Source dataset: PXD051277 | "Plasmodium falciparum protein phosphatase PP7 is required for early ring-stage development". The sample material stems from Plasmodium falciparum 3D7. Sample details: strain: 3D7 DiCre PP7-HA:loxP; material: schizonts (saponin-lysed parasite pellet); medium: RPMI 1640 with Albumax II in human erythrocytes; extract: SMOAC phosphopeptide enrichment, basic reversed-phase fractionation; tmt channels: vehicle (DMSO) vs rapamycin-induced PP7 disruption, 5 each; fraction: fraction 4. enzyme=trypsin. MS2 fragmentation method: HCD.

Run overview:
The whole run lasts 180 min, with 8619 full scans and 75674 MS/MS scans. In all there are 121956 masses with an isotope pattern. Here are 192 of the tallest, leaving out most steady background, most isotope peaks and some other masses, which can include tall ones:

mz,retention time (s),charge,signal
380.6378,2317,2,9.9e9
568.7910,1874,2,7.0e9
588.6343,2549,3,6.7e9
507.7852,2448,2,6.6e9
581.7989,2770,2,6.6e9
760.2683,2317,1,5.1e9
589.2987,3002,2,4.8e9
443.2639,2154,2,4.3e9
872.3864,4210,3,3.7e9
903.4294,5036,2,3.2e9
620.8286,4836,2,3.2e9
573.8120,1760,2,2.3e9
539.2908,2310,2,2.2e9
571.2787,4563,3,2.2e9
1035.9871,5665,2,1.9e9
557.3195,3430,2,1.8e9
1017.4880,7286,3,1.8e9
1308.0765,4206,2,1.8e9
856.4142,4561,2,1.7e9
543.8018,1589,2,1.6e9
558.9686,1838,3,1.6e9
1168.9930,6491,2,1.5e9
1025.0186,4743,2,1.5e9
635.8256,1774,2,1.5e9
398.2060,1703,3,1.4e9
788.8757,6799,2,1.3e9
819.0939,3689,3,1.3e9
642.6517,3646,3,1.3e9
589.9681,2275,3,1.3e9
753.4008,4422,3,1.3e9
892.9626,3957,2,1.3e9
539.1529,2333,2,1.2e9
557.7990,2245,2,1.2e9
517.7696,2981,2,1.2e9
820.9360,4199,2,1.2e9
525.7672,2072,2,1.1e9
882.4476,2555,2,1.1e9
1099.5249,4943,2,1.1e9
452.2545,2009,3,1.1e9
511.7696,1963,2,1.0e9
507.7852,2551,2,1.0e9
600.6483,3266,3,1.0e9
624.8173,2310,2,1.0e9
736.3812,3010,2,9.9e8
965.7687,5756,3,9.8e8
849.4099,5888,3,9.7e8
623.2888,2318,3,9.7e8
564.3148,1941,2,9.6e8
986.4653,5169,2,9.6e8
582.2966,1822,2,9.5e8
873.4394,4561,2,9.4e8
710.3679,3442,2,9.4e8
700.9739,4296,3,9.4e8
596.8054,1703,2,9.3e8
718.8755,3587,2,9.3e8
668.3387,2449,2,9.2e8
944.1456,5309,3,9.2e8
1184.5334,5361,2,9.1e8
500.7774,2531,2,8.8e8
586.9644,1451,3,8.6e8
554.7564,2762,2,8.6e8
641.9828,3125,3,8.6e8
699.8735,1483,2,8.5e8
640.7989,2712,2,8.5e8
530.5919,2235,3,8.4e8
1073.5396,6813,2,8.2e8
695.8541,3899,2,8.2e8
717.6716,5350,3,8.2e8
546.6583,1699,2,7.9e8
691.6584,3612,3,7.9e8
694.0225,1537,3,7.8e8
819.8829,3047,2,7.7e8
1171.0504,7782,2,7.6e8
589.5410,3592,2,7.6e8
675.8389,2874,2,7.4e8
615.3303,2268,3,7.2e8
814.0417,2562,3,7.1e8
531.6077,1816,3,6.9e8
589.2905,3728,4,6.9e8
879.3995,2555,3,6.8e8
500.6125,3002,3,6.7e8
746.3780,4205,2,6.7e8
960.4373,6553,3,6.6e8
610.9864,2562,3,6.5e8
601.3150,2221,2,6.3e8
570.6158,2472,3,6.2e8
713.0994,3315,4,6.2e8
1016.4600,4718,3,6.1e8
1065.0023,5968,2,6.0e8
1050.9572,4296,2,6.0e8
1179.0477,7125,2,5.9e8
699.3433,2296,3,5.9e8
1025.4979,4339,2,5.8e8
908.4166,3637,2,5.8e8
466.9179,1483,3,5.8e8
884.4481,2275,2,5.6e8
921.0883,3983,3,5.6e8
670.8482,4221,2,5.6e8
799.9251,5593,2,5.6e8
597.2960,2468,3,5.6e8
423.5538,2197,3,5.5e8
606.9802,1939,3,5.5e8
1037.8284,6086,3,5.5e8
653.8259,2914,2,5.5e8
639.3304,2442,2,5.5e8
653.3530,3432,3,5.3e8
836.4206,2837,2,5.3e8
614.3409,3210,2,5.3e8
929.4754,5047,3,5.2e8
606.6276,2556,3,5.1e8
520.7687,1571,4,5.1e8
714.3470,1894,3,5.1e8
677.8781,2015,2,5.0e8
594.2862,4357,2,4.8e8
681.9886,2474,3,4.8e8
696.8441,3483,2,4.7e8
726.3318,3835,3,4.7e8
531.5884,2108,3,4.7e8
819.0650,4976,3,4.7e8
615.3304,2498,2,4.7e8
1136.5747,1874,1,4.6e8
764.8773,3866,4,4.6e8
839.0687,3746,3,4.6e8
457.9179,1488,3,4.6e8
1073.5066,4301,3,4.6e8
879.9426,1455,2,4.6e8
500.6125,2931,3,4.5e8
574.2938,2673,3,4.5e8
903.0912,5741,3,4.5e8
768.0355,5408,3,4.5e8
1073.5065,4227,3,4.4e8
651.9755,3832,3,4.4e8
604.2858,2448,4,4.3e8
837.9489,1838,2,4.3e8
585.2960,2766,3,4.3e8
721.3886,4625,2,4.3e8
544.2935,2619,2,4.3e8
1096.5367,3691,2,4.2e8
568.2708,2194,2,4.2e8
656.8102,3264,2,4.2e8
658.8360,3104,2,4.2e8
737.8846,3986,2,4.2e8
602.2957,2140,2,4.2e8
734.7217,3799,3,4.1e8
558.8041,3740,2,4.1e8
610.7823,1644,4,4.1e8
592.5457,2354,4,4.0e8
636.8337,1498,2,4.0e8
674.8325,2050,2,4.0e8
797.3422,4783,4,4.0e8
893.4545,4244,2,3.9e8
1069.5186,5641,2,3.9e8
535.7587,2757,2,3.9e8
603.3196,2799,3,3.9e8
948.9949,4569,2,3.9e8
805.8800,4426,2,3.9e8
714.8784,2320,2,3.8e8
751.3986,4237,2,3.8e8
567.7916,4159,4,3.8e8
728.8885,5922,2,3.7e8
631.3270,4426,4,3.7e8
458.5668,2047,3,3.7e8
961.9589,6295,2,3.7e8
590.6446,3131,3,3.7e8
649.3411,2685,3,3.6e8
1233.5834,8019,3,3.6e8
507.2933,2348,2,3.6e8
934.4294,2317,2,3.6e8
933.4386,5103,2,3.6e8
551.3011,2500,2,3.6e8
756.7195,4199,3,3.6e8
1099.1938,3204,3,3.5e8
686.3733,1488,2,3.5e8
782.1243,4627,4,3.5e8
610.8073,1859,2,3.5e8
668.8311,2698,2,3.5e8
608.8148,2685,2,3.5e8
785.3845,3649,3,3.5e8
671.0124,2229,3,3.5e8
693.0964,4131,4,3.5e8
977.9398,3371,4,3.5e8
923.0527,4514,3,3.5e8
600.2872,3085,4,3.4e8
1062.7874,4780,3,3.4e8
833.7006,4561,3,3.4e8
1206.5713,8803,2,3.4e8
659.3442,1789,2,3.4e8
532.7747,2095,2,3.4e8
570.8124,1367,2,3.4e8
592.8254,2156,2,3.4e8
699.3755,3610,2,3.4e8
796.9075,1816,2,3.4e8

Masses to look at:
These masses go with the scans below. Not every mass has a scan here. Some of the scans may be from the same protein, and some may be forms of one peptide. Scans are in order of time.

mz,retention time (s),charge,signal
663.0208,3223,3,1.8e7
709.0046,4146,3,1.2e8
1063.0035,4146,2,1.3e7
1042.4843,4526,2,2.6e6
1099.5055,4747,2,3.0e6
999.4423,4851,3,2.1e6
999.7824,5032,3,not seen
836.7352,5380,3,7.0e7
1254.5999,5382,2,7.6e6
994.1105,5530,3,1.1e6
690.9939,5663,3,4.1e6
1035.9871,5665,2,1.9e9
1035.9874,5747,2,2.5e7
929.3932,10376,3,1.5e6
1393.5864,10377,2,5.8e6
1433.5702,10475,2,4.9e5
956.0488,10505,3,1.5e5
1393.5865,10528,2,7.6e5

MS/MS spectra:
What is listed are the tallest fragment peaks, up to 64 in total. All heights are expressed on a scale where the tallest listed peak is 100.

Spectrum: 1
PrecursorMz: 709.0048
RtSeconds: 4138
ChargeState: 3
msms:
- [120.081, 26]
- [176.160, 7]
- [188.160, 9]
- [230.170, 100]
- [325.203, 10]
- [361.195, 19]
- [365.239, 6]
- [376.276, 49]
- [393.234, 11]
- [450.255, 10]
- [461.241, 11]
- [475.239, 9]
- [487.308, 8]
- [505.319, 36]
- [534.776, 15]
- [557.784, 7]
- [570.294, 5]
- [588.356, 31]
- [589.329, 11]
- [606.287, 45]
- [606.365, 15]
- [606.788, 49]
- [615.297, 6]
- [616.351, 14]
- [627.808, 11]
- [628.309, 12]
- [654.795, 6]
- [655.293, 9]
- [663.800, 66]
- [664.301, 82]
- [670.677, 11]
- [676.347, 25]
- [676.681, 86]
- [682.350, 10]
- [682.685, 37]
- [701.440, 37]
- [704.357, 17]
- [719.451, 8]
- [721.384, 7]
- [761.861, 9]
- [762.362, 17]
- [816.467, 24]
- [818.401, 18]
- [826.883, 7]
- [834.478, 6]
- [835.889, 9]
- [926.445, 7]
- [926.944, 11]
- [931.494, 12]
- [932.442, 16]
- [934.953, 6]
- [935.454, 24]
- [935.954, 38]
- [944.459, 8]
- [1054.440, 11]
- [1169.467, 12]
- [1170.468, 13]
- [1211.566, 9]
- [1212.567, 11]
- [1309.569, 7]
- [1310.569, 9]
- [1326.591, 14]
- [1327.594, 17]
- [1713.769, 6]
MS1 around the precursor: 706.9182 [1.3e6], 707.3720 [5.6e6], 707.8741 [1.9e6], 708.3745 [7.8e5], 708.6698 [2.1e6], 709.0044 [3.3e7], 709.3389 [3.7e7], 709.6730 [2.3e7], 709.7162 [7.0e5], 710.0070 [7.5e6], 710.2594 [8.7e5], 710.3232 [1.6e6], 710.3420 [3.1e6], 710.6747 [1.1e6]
Sequences that fit:
* [TMT6plex]-YGRDNNFDDIT[Phospho]EK[TMT6plex] 99%
From: Uncharacterized protein (PF3D7_0822900, Q8IB63)
Assigned peaks: intact tag 230.170, b9^2 M+1 664.301, b9^2 663.800, b8^2 M+1 606.788, y1 376.276, b8^2 606.287, y4-98 701.440, y2 505.319, F immonium 120.081, precursor-98^3 676.347, y5-98 816.467, b4^2 361.195, b5-17 818.401, b9 M+1 1327.594, b4-17 704.357, b11-98^2 M+1 762.362, b6-17 932.442, b9 1326.591, y6-98 931.494, b1 393.234, b8 M+1 1212.567, b3-17 589.329, b2 450.255, b11-98^2 761.861, b6^2 475.239, b9-17^2 655.293, b8 1211.566, b9-17 M+1 1310.569, y2-18 487.308, b4 721.384, b9-17 1309.569, a1 365.239, b9-18^2 654.795

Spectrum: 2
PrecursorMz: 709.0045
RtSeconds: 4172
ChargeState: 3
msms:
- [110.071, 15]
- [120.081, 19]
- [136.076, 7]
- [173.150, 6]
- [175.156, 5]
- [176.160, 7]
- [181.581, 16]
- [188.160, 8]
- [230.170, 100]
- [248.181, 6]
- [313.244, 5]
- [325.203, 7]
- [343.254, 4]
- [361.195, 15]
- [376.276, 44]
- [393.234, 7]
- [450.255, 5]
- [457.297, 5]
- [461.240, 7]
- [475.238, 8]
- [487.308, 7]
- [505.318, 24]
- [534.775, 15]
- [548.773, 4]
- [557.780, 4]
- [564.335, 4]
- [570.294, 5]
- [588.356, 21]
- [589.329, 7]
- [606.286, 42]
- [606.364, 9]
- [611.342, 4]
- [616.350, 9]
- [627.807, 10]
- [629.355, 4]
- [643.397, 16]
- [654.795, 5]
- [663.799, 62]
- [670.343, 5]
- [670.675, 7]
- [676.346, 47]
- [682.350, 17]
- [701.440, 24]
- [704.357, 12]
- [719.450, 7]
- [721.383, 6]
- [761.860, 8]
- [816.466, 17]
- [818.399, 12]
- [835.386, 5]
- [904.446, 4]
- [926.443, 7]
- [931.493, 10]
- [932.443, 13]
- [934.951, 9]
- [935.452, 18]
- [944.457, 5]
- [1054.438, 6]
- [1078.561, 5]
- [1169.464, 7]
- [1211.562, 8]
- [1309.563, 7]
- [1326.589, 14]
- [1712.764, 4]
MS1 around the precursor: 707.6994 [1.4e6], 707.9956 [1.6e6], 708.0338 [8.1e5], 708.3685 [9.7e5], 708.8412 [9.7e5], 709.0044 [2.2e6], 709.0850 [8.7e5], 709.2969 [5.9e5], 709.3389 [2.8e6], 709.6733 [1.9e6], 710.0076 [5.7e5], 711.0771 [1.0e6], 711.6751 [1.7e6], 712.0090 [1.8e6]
Same precursor as scan 1. Recurring here: scan 1's b4^2, b6^2, b8, b8^2, b9, b9^2, y1 and y2.
Sequences that fit:
* [TMT6plex]-YGRDNNFDDIT[Phospho]EK[TMT6plex] 99%
From: Uncharacterized protein (PF3D7_0822900, Q8IB63)
Assigned peaks: intact tag 230.170, b9^2 663.799, precursor-98^3 676.346, y1 376.276, b8^2 606.286, y4-98 701.440, y2 505.318, F immonium 120.081, y5-98 816.466, b4^2 361.195, b9 1326.589, b6-17 932.443, b4-17 704.357, b5-17 818.399, y6-98 931.493, b6^2 475.238, b11-98^2 761.860, b8 1211.562, b9-17 1309.563, b1 393.234, b3-17 589.329, y2-18 487.308, Y immonium 136.076, b4 721.383, b2 450.255, b9-18^2 654.795, y7-98 1078.561, b7^2 548.773

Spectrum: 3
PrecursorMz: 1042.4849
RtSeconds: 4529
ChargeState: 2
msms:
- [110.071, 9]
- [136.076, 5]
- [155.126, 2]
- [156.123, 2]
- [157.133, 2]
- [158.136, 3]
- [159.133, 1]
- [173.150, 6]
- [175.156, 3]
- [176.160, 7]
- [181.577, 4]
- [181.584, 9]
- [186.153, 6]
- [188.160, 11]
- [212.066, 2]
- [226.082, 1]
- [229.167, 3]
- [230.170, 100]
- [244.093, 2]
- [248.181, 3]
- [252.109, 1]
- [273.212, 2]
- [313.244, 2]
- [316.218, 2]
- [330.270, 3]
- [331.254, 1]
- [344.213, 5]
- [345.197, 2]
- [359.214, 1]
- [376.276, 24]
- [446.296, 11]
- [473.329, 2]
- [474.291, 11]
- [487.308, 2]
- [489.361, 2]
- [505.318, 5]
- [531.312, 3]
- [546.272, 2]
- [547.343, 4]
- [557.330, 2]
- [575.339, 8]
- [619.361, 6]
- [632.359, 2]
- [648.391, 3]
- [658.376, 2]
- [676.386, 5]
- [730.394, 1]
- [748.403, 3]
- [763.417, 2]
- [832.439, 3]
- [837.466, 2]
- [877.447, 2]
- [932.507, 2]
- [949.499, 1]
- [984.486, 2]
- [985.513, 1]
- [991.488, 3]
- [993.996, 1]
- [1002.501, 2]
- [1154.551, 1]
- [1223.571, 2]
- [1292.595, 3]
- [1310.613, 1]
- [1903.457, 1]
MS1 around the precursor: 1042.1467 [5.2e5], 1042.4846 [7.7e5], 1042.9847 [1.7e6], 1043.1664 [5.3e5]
Sequences that fit:
* [TMT6plex]-PFTTSS[Phospho]YNEENEK[TMT6plex] 98%
From: Uncharacterized protein (PF3D7_0822900, Q8IB63)
Assigned peaks: intact tag 230.170, y1 376.276, b2 474.291, a2 446.296, b3 575.339, y3 619.361, b4 676.386, y2 505.318, Y immonium 136.076, a3 547.343, y4 748.403, a4 648.391, b6-98 832.439, y6 991.488, b5 763.417, y2-18 487.308, b3-18 557.330, b4-18 658.376, y8-98 1223.571, y5 877.447, y7 1154.551, y4-18 730.394, y9-98 1310.613

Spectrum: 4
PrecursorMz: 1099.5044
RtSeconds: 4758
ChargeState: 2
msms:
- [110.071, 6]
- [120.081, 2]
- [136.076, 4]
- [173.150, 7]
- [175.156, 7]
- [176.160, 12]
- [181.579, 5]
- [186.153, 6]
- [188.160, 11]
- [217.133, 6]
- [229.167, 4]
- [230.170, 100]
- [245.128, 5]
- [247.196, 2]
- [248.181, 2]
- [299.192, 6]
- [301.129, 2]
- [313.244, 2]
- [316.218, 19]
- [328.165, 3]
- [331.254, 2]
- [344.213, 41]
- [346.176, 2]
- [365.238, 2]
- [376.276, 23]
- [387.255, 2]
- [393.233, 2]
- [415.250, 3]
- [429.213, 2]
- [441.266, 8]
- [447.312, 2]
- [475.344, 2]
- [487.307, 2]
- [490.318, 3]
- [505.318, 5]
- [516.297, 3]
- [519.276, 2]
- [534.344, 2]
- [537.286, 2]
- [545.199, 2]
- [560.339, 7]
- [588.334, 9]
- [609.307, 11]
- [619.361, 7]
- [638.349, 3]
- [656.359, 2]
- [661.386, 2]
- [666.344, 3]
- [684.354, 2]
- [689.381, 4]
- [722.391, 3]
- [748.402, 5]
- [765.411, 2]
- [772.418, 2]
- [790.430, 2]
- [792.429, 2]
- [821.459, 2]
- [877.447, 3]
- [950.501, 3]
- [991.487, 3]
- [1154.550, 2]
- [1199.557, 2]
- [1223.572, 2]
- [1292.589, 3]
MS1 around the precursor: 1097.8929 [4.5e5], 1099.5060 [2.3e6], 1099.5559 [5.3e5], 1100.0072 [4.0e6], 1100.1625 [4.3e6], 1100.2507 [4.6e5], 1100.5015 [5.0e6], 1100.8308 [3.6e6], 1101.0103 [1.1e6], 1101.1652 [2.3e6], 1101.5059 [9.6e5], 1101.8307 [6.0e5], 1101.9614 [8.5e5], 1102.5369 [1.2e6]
Relative to scan 3, this peptide measures about 114.04 Da heavier. The peaks in common include scan 3's y1, y2, y3, y4, y6 and y7. Shifted by that mass: scan 3's b2 to 588.334 (b3 here), b3 to 689.381 (b4 here), b4 to 790.430 (b5 here).
Sequences that fit:
* [TMT6plex]-NPFTTSS[Phospho]YNEENEK[TMT6plex] 75%
* [TMT6plex]-NPFTTS[Phospho]SYNEENEK[TMT6plex] 20%
From: Uncharacterized protein (PF3D7_0822900, Q8IB63)
Assigned peaks, assuming the first: intact tag 230.170, b1 344.213, y1 376.276, a1 316.218, b3 588.334, b2 441.266, a3 560.339, y3 619.361, y2 505.318, y4 748.402, b4 689.381, Y immonium 136.076, PFT-18 internal 328.165, y6 991.487, b5 790.430, PFT internal 346.176, F immonium 120.081, y7 1154.550, y2-18 487.307, b5-18 772.418, a4 661.386

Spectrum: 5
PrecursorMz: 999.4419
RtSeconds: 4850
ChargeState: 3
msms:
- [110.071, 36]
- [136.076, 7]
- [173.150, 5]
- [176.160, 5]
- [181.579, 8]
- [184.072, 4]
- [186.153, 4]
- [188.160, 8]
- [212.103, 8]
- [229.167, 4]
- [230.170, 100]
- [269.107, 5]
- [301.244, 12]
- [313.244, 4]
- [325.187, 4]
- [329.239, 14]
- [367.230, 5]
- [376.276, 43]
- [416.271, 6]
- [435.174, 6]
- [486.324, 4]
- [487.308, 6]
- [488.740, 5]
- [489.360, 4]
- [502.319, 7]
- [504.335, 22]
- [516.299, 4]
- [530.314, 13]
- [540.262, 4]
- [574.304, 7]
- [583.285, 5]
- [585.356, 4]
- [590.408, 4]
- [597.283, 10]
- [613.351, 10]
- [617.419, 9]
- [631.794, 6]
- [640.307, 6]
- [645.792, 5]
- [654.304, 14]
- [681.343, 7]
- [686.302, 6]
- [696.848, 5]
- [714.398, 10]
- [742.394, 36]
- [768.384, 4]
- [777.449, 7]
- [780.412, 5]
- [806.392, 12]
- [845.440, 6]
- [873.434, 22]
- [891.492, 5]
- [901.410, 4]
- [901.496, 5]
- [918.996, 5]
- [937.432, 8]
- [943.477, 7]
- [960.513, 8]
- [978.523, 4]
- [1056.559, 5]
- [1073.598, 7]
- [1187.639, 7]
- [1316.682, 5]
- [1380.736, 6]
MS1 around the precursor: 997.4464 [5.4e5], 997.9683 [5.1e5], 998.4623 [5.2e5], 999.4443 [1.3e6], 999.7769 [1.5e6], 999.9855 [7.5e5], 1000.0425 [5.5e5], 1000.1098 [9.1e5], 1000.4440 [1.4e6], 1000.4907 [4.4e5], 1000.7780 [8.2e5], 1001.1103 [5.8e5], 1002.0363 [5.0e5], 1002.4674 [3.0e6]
Sequences that fit:
* [TMT6plex]-VSNM[Oxidation]EMHS[Phospho]NNIENIS[Phospho]NC[Carbamidomethyl]IQK[TMT6plex] 95%
From: Uncharacterized protein (PF3D7_0822900, Q8IB63)
Assigned peaks: intact tag 230.170, y1 376.276, H immonium 110.071, b5-64 742.394, y2 504.335, b6-64 873.434, b1 329.239, b3 530.314, a1 301.244, b5 806.392, b4-64 613.351, y3 617.419, y6-98 960.513, b6 937.432, a3 502.319, y8-98 1187.639, y4 777.449, y7-98 1073.598, y2-17 487.308, b2 416.271, b10-98^2 686.302, y9-98 1316.682, y5 891.492, y2-18 486.324

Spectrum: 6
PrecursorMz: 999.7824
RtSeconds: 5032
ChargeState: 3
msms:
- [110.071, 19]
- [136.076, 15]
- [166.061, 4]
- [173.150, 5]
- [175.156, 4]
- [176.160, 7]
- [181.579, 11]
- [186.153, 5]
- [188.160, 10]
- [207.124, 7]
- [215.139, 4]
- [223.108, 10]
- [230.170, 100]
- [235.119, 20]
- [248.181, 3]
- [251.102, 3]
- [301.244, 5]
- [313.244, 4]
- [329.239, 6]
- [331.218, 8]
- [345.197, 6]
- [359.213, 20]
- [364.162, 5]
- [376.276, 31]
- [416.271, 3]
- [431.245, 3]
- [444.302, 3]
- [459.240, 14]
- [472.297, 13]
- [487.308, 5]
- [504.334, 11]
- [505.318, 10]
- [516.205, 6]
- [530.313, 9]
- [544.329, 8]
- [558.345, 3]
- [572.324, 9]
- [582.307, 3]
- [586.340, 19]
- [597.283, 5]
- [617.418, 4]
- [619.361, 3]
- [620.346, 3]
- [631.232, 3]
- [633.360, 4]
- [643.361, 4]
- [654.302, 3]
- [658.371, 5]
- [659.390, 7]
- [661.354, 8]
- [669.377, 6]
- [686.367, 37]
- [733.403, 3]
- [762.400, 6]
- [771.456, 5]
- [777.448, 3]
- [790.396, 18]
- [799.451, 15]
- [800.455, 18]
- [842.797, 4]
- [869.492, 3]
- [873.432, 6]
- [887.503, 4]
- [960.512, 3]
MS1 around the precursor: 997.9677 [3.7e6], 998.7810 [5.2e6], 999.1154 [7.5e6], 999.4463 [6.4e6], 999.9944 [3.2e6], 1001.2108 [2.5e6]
Sequences that fit:
* [TMT6plex]-VSNMEM[Oxidation]HS[Phospho]NNIENIS[Phospho]NC[Carbamidomethyl]IQK[TMT6plex] via the M+1 peak 85%
From: Uncharacterized protein (PF3D7_0822900, Q8IB63)
Assigned peaks: intact tag 230.170, y1 376.276, H immonium 110.071, b5 790.396, y2 504.334, b3 530.313, b4 661.354, b1 329.239, b6-64 873.432, a5 762.400, y2-17 487.308, a1 301.244, a4 633.360, y3 617.418, y4 777.448, y6-98 960.512, b2 416.271

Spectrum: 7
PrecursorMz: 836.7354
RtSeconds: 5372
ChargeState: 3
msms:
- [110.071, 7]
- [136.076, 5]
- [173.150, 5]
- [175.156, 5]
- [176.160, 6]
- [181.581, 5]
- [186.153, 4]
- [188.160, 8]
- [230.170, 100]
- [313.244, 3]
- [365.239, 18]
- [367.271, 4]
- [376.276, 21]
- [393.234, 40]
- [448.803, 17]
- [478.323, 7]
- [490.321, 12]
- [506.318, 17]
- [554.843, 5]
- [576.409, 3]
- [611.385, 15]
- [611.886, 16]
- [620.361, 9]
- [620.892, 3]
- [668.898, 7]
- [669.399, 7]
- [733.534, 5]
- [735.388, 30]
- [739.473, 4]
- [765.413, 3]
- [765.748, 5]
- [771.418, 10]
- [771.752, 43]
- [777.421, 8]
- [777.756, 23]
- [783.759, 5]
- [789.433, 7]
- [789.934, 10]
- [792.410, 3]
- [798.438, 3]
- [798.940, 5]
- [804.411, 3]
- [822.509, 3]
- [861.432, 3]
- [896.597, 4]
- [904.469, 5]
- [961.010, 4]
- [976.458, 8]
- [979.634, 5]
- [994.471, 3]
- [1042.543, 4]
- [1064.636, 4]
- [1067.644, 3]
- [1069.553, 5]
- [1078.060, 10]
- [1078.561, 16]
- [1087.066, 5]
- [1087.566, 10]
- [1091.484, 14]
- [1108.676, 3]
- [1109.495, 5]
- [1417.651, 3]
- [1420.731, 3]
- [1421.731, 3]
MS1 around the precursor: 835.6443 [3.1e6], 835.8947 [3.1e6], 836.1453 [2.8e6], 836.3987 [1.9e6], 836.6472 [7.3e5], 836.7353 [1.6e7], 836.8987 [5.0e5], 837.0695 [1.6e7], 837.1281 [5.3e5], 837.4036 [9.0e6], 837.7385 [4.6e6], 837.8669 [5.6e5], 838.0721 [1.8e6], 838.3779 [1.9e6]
Sequences that fit:
* [TMT6plex]-YINDGS[Phospho]DDLET[Phospho]YK[TMT6plex]K[TMT6plex] 99%
From: Uncharacterized protein (PF3D7_0822900, Q8IB63)
Assigned peaks: intact tag 230.170, b1 393.234, b4 735.388, y1 376.276, a1 365.239, y3^2 448.803, b2 506.318, y6-98^2 M+1 611.886, y6-98^2 611.385, b8-98 1091.484, y4-98^2 490.321, b3 620.361, b7-98 976.458, y7-98^2 M+1 669.399, y7-98^2 668.898, a2 478.323, y4-98 979.634, y5-98^2 554.843, Y immonium 136.076, y2 733.534, y3 896.597, y2^2 367.271, b6-98 861.432, y5-98 1108.676, b5 792.410

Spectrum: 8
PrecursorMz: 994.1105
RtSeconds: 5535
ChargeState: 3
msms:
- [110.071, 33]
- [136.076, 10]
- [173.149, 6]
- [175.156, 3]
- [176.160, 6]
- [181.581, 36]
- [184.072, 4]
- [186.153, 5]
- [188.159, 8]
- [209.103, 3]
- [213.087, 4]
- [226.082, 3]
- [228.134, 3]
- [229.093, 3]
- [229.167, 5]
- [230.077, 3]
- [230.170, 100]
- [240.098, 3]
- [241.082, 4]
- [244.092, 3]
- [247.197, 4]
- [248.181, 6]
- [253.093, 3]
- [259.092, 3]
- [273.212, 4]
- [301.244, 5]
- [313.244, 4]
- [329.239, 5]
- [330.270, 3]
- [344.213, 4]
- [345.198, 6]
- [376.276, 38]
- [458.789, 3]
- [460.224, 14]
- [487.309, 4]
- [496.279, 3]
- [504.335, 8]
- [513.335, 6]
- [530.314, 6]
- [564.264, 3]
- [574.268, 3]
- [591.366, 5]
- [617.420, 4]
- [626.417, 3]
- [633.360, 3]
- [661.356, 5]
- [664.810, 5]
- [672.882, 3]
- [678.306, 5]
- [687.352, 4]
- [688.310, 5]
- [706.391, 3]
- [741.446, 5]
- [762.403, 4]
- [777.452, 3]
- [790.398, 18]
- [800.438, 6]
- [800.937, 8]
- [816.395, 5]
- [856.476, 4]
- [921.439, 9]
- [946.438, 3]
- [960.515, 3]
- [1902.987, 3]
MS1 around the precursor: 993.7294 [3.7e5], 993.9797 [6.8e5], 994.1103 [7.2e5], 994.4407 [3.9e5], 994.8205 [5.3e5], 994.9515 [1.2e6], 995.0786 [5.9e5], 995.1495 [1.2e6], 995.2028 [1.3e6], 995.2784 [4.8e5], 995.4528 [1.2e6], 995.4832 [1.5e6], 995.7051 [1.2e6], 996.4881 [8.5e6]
Against scan 5, the neutral mass is about 15.99 Da lighter. Shared peaks include that scan's b1, b3, y1, y2, y3 and y4. Moved by the same mass: scan 5's b5 to 790.398, b6 to 921.439.
Sequences that fit:
* [TMT6plex]-VSNMEMHS[Phospho]NNIENIS[Phospho]NC[Carbamidomethyl]IQK[TMT6plex] 99%
From: Uncharacterized protein (PF3D7_0822900, Q8IB63)
Assigned peaks: intact tag 230.170, y1 376.276, H immonium 110.071, b5 790.398, b6 921.439, y2 504.335, b3 530.314, a1 301.244, b10-98^2 678.306, b1 329.239, b4 661.356, y2-17 487.309, y3 617.420, a5 762.403, a4 633.360, y4 777.452, b8-98^2 564.264, y6-98 960.515

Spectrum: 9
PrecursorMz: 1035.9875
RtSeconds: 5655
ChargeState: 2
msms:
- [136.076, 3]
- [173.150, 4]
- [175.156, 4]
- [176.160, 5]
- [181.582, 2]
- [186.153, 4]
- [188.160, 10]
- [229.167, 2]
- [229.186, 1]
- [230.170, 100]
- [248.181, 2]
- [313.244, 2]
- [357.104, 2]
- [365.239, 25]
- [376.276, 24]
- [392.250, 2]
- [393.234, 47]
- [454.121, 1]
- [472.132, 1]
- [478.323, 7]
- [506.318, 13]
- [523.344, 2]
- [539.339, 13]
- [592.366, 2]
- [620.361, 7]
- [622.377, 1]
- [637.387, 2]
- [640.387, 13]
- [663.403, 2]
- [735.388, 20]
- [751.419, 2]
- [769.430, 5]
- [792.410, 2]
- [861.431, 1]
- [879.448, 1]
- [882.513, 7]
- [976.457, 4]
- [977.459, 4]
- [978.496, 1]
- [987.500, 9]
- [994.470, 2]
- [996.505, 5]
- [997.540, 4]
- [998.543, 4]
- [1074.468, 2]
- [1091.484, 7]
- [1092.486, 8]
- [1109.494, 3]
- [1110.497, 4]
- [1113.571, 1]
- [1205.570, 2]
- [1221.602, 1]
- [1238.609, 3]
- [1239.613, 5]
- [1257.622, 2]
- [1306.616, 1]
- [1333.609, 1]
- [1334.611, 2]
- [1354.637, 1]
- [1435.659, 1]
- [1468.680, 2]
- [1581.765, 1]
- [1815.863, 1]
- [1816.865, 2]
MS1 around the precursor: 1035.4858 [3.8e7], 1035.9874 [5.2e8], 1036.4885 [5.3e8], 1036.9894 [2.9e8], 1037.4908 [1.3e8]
Against scan 7, this peptide measures about 437.22 Da lighter. Shared peaks include scan 7's b1, b2, b3, b4, b5 and y1.
Sequences that fit:
* [TMT6plex]-YINDGS[Phospho]DDLETYK[TMT6plex] 99%
From: Uncharacterized protein (PF3D7_0822900, Q8IB63)
Assigned peaks: intact tag 230.170, b1 393.234, a1 365.239, y1 376.276, b4 735.388, b2 506.318, y2 539.339, y3 640.387, b8-98 M+1 1092.486, y5 882.513, b3 620.361, b8-98 1091.484, a2 478.323, y4 769.430, y6 M+1 998.543, b7-98 M+1 977.459, y6 997.540, b7-98 976.457, y9-98 1238.609, Y immonium 136.076, b5 792.410, y4-18 751.419, a3 592.366, b6-98 861.431, b10-98 1333.609, y3-18 622.377

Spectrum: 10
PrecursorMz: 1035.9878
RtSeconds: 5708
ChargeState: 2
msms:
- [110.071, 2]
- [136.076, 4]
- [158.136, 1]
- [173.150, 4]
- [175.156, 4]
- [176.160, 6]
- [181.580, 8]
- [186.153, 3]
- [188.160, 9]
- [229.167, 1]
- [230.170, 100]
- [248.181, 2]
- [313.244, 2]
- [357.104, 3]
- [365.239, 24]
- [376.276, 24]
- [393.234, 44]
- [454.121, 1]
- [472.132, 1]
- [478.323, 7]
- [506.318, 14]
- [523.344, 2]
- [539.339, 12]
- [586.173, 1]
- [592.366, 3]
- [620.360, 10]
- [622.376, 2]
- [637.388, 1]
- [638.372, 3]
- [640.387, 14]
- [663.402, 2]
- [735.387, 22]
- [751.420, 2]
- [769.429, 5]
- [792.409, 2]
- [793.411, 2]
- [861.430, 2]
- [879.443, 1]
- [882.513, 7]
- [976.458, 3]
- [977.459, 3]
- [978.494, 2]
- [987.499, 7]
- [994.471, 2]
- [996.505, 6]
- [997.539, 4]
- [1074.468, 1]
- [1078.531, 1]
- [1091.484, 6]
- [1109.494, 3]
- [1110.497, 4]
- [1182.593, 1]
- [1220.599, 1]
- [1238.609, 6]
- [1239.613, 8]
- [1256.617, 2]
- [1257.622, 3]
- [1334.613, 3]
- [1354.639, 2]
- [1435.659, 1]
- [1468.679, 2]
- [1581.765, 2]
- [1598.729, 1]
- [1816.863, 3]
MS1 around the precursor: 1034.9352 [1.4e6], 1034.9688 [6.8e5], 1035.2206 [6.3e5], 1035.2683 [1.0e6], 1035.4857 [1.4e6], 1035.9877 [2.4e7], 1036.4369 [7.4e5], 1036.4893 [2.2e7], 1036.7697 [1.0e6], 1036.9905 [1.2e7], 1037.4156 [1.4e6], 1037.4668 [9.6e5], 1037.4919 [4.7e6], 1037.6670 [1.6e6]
The same precursor as scan 9. The peaks in common include that scan's b4, b5, y1, y2, y3, y4, y5 and y6.
Sequences that fit:
* [TMT6plex]-YINDGS[Phospho]DDLETYK[TMT6plex] 99%
From: Uncharacterized protein (PF3D7_0822900, Q8IB63)
Assigned peaks: intact tag 230.170, b1 393.234, y1 376.276, a1 365.239, b4 735.387, y3 640.387, b2 506.318, y2 539.339, b3 620.360, y9-98 M+1 1239.613, a2 478.323, y5 882.513, b8-98 1091.484, y9-98 1238.609, y4 769.429, y6 997.539, Y immonium 136.076, b7-98 M+1 977.459, b7-98 976.458, a3 592.366, y4-18 751.420, b5 792.409, b6-98 861.430, y3-18 622.376

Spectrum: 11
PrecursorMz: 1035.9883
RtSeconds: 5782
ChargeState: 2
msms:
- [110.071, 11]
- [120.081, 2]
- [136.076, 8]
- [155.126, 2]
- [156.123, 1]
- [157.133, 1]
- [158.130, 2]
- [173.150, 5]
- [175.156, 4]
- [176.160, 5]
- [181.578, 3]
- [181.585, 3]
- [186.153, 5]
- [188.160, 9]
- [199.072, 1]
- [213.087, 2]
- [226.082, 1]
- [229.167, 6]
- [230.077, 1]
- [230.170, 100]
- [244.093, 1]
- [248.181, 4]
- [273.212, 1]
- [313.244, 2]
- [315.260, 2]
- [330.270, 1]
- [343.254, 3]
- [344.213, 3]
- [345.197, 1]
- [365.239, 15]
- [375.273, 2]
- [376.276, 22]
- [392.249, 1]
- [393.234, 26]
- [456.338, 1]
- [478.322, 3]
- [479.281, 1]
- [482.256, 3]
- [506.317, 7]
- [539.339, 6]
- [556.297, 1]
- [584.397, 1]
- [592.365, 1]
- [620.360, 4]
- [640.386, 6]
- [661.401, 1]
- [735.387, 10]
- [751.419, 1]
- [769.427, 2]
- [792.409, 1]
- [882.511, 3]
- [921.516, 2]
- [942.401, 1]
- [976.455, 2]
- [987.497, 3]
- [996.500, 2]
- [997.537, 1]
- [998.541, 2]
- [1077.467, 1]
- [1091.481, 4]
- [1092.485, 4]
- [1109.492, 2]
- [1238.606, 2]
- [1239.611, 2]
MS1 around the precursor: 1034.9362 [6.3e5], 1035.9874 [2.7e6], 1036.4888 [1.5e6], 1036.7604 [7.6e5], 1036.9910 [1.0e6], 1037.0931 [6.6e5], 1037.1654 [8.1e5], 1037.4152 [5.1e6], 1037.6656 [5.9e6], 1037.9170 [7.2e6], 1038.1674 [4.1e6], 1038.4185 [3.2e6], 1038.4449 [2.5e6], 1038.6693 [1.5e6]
Same precursor as scan 10. Recurring here: that scan's b4, b5, y1, y2, y3, y4, y5 and y6.
Sequences that fit:
* [TMT6plex]-YINDGS[Phospho]DDLETYK[TMT6plex] 99%
From: Uncharacterized protein (PF3D7_0822900, Q8IB63)
Assigned peaks: intact tag 230.170, b1 393.234, y1 376.276, a1 365.239, b4 735.387, Y immonium 136.076, b2 506.317, y3 640.386, y2 539.339, b3 620.360, b8-98 M+1 1092.485, b8-98 1091.481, a2 478.322, y5 882.511, y9-98 M+1 1239.611, y9-98 1238.606, y4 769.427, b7-98 976.455, y6 M+1 998.541, y6 997.537, a3 592.365, y4-18 751.419, b5 792.409

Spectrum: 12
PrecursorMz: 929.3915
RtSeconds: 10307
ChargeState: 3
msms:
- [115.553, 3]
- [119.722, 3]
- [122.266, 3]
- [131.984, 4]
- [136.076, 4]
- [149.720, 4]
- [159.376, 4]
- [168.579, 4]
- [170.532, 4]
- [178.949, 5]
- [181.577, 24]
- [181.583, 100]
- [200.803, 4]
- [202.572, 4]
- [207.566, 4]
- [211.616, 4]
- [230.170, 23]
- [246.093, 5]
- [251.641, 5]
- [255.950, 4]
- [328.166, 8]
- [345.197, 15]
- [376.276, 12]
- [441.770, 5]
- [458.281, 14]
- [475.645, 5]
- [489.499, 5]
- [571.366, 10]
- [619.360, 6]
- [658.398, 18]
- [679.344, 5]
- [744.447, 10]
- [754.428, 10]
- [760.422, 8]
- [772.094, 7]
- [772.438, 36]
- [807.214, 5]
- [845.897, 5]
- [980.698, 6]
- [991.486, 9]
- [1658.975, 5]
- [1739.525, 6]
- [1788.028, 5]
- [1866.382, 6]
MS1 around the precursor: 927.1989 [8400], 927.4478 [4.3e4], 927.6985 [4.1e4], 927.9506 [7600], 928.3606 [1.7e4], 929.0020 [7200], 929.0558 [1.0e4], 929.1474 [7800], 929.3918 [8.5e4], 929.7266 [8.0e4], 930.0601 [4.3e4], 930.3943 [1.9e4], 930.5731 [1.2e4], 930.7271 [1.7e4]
Sequences that fit:
* [TMT6plex]-DILSNPFT[Phospho]TS[Phospho]S[Phospho]YNEENEK[TMT6plex] 15%
* [TMT6plex]-DILSNPFT[Phospho]T[Phospho]S[Phospho]SYNEENEK[TMT6plex] 10%
* [TMT6plex]-DILSNPFTT[Phospho]S[Phospho]S[Phospho]YNEENEK[TMT6plex] 10%
* [TMT6plex]-DILSNPFT[Phospho]T[Phospho]SS[Phospho]YNEENEK[TMT6plex] 10%
From: Uncharacterized protein (PF3D7_0822900, Q8IB63), if the peptide is right
Assigned peaks, assuming the first: b5 772.438, intact tag 230.170, b4 658.398, b1 345.197, b2 458.281, y1 376.276, b3 571.366, b5-18 754.428, a5 744.447, y6 991.486, y3 619.360, Y immonium 136.076

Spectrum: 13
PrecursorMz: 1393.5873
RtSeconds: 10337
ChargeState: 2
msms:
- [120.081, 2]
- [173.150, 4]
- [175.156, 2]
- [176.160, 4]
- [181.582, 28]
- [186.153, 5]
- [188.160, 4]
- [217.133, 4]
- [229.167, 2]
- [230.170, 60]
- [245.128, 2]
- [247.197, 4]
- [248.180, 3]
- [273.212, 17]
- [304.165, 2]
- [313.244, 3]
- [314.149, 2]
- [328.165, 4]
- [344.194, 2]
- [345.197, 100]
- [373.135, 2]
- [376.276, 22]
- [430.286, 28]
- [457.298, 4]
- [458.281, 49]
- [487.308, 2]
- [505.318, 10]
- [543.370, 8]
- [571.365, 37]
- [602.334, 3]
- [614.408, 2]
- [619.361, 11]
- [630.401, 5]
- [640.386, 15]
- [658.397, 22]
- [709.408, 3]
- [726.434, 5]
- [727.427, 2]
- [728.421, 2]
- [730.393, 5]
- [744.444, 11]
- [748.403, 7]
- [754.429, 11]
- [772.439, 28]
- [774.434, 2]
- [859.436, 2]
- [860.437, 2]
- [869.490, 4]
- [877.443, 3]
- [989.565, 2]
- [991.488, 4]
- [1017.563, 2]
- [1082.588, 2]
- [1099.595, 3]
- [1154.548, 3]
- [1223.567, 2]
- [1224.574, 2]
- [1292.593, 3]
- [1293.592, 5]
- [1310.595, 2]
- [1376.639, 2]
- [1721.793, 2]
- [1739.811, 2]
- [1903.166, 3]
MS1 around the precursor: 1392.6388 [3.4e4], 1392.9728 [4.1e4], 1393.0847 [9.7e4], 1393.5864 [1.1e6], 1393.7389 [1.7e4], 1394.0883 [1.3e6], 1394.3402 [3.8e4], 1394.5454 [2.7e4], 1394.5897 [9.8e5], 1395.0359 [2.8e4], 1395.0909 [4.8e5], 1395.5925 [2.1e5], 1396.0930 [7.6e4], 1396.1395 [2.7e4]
Against scan 3, this peptide measures about 702.20 Da heavier. The peaks in common include scan 3's y1, y2, y3, y4, y5, y6 and y7.
Sequences that fit:
* [TMT6plex]-DILSNPFT[Phospho]T[Phospho]SS[Phospho]YNEENEK[TMT6plex] 60%
* [TMT6plex]-DILSNPFT[Phospho]T[Phospho]S[Phospho]SYNEENEK[TMT6plex] 20%
* [TMT6plex]-DILSNPFT[Phospho]TS[Phospho]S[Phospho]YNEENEK[TMT6plex] 10%
From: Uncharacterized protein (PF3D7_0822900, Q8IB63)
Assigned peaks, assuming the first: b1 345.197, intact tag 230.170, b2 458.281, b3 571.365, a2 430.286, b5 772.439, y1 376.276, b4 658.397, b4-18 640.386, y3 619.361, b5-18 754.429, a5 744.444, y2 505.318, a3 543.370, y4 748.403, a4 630.401, y4-18 730.393, y6 991.488, PF-28 internal 217.133, b6 869.490, y3-17 602.334, b8-98 1099.595, y7 1154.548, y5 877.443, F immonium 120.081, y5-18 M+1 860.437, y8-98 M+1 1224.574, y5-18 859.436, y8-98 1223.567, y9-98 1310.595, y2-18 487.308, NEE internal 373.135, PF internal 245.128

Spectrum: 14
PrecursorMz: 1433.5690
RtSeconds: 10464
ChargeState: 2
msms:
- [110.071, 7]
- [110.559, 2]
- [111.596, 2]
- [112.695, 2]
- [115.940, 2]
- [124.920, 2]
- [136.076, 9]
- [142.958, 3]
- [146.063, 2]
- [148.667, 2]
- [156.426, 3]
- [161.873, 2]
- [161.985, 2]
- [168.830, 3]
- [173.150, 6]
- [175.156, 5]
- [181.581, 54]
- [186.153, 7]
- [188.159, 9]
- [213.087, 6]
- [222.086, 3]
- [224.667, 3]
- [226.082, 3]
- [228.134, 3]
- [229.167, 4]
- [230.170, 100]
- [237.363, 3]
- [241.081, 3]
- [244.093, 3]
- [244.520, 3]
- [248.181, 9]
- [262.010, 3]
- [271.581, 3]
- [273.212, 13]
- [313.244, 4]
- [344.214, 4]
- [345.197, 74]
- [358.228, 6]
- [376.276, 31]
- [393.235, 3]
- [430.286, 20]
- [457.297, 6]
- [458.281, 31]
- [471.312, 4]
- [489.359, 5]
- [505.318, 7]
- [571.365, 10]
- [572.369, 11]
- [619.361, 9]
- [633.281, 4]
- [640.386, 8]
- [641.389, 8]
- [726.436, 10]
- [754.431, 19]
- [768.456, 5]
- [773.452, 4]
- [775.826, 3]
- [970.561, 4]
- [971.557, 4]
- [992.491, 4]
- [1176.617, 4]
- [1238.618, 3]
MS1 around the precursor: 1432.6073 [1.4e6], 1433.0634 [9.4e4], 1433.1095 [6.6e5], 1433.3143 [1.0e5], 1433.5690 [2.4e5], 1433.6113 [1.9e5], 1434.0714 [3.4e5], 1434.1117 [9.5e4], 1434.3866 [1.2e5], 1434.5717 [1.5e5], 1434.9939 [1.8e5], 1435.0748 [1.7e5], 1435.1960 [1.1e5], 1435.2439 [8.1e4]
Sequences that fit:
* [TMT6plex]-DILS[Phospho]NPFTTS[Phospho]S[Phospho]Y[Phospho]NEENEK[TMT6plex] 10%
* [TMT6plex]-DILS[Phospho]NPFT[Phospho]TS[Phospho]S[Phospho]YNEENEK[TMT6plex] 10%
* [TMT6plex]-DILS[Phospho]NPFTT[Phospho]S[Phospho]S[Phospho]YNEENEK[TMT6plex] 10%
* [TMT6plex]-DILS[Phospho]NPFT[Phospho]TSS[Phospho]Y[Phospho]NEENEK[TMT6plex] 10%
From: Uncharacterized protein (PF3D7_0822900, Q8IB63), if the peptide is right
Assigned peaks, assuming the first: intact tag 230.170, b1 345.197, b2 458.281, y1 376.276, a2 430.286, b5-98 754.431, b3 571.365, Y immonium 136.076, y3 619.361, b4-98 640.386, y2 505.318

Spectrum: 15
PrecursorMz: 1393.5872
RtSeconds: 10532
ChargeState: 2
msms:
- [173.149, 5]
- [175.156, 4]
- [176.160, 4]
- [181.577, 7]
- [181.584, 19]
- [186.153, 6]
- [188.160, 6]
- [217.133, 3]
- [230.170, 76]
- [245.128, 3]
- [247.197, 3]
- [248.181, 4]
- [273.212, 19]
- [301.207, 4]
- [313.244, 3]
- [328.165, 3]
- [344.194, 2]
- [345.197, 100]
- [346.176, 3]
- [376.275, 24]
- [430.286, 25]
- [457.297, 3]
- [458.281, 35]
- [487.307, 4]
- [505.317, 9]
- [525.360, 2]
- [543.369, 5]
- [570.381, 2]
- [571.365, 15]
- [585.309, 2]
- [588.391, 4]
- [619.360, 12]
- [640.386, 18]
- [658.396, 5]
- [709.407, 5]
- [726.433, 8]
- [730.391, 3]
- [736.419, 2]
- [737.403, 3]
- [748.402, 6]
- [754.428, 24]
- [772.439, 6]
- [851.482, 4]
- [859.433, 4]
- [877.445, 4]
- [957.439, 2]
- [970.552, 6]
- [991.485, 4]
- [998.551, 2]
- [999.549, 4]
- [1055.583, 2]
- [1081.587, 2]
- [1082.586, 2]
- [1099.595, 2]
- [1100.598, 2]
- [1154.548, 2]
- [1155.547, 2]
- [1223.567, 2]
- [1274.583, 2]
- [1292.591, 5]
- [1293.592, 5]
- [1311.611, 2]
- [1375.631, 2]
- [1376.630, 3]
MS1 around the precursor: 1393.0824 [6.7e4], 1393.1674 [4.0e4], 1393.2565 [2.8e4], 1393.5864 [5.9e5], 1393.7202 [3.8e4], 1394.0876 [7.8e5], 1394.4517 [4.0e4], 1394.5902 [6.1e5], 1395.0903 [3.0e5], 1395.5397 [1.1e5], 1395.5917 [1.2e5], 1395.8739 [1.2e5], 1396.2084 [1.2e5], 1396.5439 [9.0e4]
Sequences that fit:
* [TMT6plex]-DILSNPFT[Phospho]TS[Phospho]S[Phospho]YNEENEK[TMT6plex] 35%
* [TMT6plex]-DILSNPFT[Phospho]T[Phospho]SS[Phospho]YNEENEK[TMT6plex] 30%
* [TMT6plex]-DILSNPFTT[Phospho]S[Phospho]S[Phospho]YNEENEK[TMT6plex] 15%
* [TMT6plex]-DILSNPFT[Phospho]T[Phospho]S[Phospho]SYNEENEK[TMT6plex] 10%
From: Uncharacterized protein (PF3D7_0822900, Q8IB63)
Assigned peaks, assuming the first: b1 345.197, intact tag 230.170, b2 458.281, a2 430.286, b5-18 754.428, y1 376.275, b4-18 640.386, b3 571.365, y3 619.360, y2 505.317, b5 772.439, y4 748.402, b4 658.396, a3 543.369, y2-18 487.307, y6 991.485, y5 877.445, y5-18 859.433, b6-18 851.482, PF-28 internal 217.133, y4-18 730.391, PF internal 245.128, y7 M+1 1155.547, b7-18 998.551, y7 1154.548, b8-98 M+1 1100.598, y8-98 1223.567, b8-98 1099.595

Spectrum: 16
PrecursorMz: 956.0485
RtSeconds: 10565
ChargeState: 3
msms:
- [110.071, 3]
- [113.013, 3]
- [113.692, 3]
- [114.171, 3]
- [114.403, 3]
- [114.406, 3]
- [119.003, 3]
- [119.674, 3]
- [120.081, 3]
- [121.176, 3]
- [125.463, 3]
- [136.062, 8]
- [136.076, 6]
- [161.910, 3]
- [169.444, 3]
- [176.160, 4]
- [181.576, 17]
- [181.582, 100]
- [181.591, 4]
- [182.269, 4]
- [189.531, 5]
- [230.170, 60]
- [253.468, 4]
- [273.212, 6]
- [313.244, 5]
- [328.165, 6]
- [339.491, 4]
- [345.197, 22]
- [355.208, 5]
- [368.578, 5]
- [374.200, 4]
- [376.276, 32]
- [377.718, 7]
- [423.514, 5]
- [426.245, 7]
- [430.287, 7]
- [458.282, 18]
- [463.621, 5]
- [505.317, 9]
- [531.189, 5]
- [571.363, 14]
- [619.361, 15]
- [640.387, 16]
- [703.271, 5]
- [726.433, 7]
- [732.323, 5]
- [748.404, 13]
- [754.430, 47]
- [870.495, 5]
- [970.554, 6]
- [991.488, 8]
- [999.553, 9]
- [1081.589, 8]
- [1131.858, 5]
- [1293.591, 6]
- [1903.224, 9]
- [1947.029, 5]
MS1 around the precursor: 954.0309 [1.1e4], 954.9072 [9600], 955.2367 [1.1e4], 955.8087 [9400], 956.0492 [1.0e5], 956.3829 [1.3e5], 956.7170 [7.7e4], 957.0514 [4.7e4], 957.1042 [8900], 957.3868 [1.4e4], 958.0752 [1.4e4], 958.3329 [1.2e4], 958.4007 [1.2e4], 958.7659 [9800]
Sequences that fit:
* [TMT6plex]-DILS[Phospho]NPFT[Phospho]TS[Phospho]S[Phospho]YNEENEK[TMT6plex] 15%
* [TMT6plex]-DILS[Phospho]NPFTT[Phospho]S[Phospho]S[Phospho]YNEENEK[TMT6plex] 10%
* [TMT6plex]-DILS[Phospho]NPFT[Phospho]T[Phospho]S[Phospho]SYNEENEK[TMT6plex] 10%
* [TMT6plex]-DILS[Phospho]NPFT[Phospho]T[Phospho]SS[Phospho]YNEENEK[TMT6plex] 10%
From: Uncharacterized protein (PF3D7_0822900, Q8IB63), if the peptide is right
Assigned peaks, assuming the first: intact tag 230.170, b5-98 754.430, y1 376.276, b1 345.197, b2 458.282, b4-98 640.387, y3 619.361, b3 571.363, y4 748.404, y2 505.317, y6 991.488, a2 430.287, Y immonium 136.076, F immonium 120.081

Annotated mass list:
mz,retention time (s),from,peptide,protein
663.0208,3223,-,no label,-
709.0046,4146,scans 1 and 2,[TMT6plex]-YGRDNNFDDIT[Phospho]EK[TMT6plex],Uncharacterized protein (Q8IB63)
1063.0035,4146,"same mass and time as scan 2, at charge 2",[TMT6plex]-YGRDNNFDDIT[Phospho]EK[TMT6plex],Uncharacterized protein (Q8IB63)
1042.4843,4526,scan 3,[TMT6plex]-PFTTSS[Phospho]YNEENEK[TMT6plex],Uncharacterized protein (Q8IB63)
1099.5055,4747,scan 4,[TMT6plex]-NPFTTSS[Phospho]YNEENEK[TMT6plex] (site uncertain),Uncharacterized protein (Q8IB63)
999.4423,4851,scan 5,[TMT6plex]-VSNM[Oxidation]EMHS[Phospho]NNIENIS[Phospho]NC[Carbamidomethyl]IQK[TMT6plex],Uncharacterized protein (Q8IB63)
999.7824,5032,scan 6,[TMT6plex]-VSNMEM[Oxidation]HS[Phospho]NNIENIS[Phospho]NC[Carbamidomethyl]IQK[TMT6plex] via the M+1 peak,Uncharacterized protein (Q8IB63)
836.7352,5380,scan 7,[TMT6plex]-YINDGS[Phospho]DDLET[Phospho]YK[TMT6plex]K[TMT6plex],Uncharacterized protein (Q8IB63)
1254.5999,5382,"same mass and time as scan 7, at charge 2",[TMT6plex]-YINDGS[Phospho]DDLET[Phospho]YK[TMT6plex]K[TMT6plex],Uncharacterized protein (Q8IB63)
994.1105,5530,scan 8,[TMT6plex]-VSNMEMHS[Phospho]NNIENIS[Phospho]NC[Carbamidomethyl]IQK[TMT6plex],Uncharacterized protein (Q8IB63)
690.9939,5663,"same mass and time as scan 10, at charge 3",[TMT6plex]-YINDGS[Phospho]DDLETYK[TMT6plex],Uncharacterized protein (Q8IB63)
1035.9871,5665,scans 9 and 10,[TMT6plex]-YINDGS[Phospho]DDLETYK[TMT6plex],Uncharacterized protein (Q8IB63)
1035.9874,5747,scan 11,[TMT6plex]-YINDGS[Phospho]DDLETYK[TMT6plex],Uncharacterized protein (Q8IB63)
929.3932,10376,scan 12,[TMT6plex]-DILSNPFT[Phospho]TS[Phospho]S[Phospho]YNEENEK[TMT6plex] (only a guess),"Uncharacterized protein (Q8IB63), if the peptide is right"
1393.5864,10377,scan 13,[TMT6plex]-DILSNPFT[Phospho]T[Phospho]SS[Phospho]YNEENEK[TMT6plex] (site uncertain),Uncharacterized protein (Q8IB63)
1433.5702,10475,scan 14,[TMT6plex]-DILS[Phospho]NPFTTS[Phospho]S[Phospho]Y[Phospho]NEENEK[TMT6plex] (only a guess),"Uncharacterized protein (Q8IB63), if the peptide is right"
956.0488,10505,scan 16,[TMT6plex]-DILS[Phospho]NPFT[Phospho]TS[Phospho]S[Phospho]YNEENEK[TMT6plex] (only a guess),"Uncharacterized protein (Q8IB63), if the peptide is right"
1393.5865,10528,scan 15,[TMT6plex]-DILSNPFT[Phospho]TS[Phospho]S[Phospho]YNEENEK[TMT6plex] (site uncertain),Uncharacterized protein (Q8IB63)

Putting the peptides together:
- Scans 1, 2, 3, 4, 5, 6, 7, 8, 9, 10, 11, 13 and 15: 7 peptides of Uncharacterized protein (PF3D7_0822900, Q8IB63). These scans cover residues 472-509 and 533-559 of its 1176 residues. Scans 12, 14 and 16 may belong here too.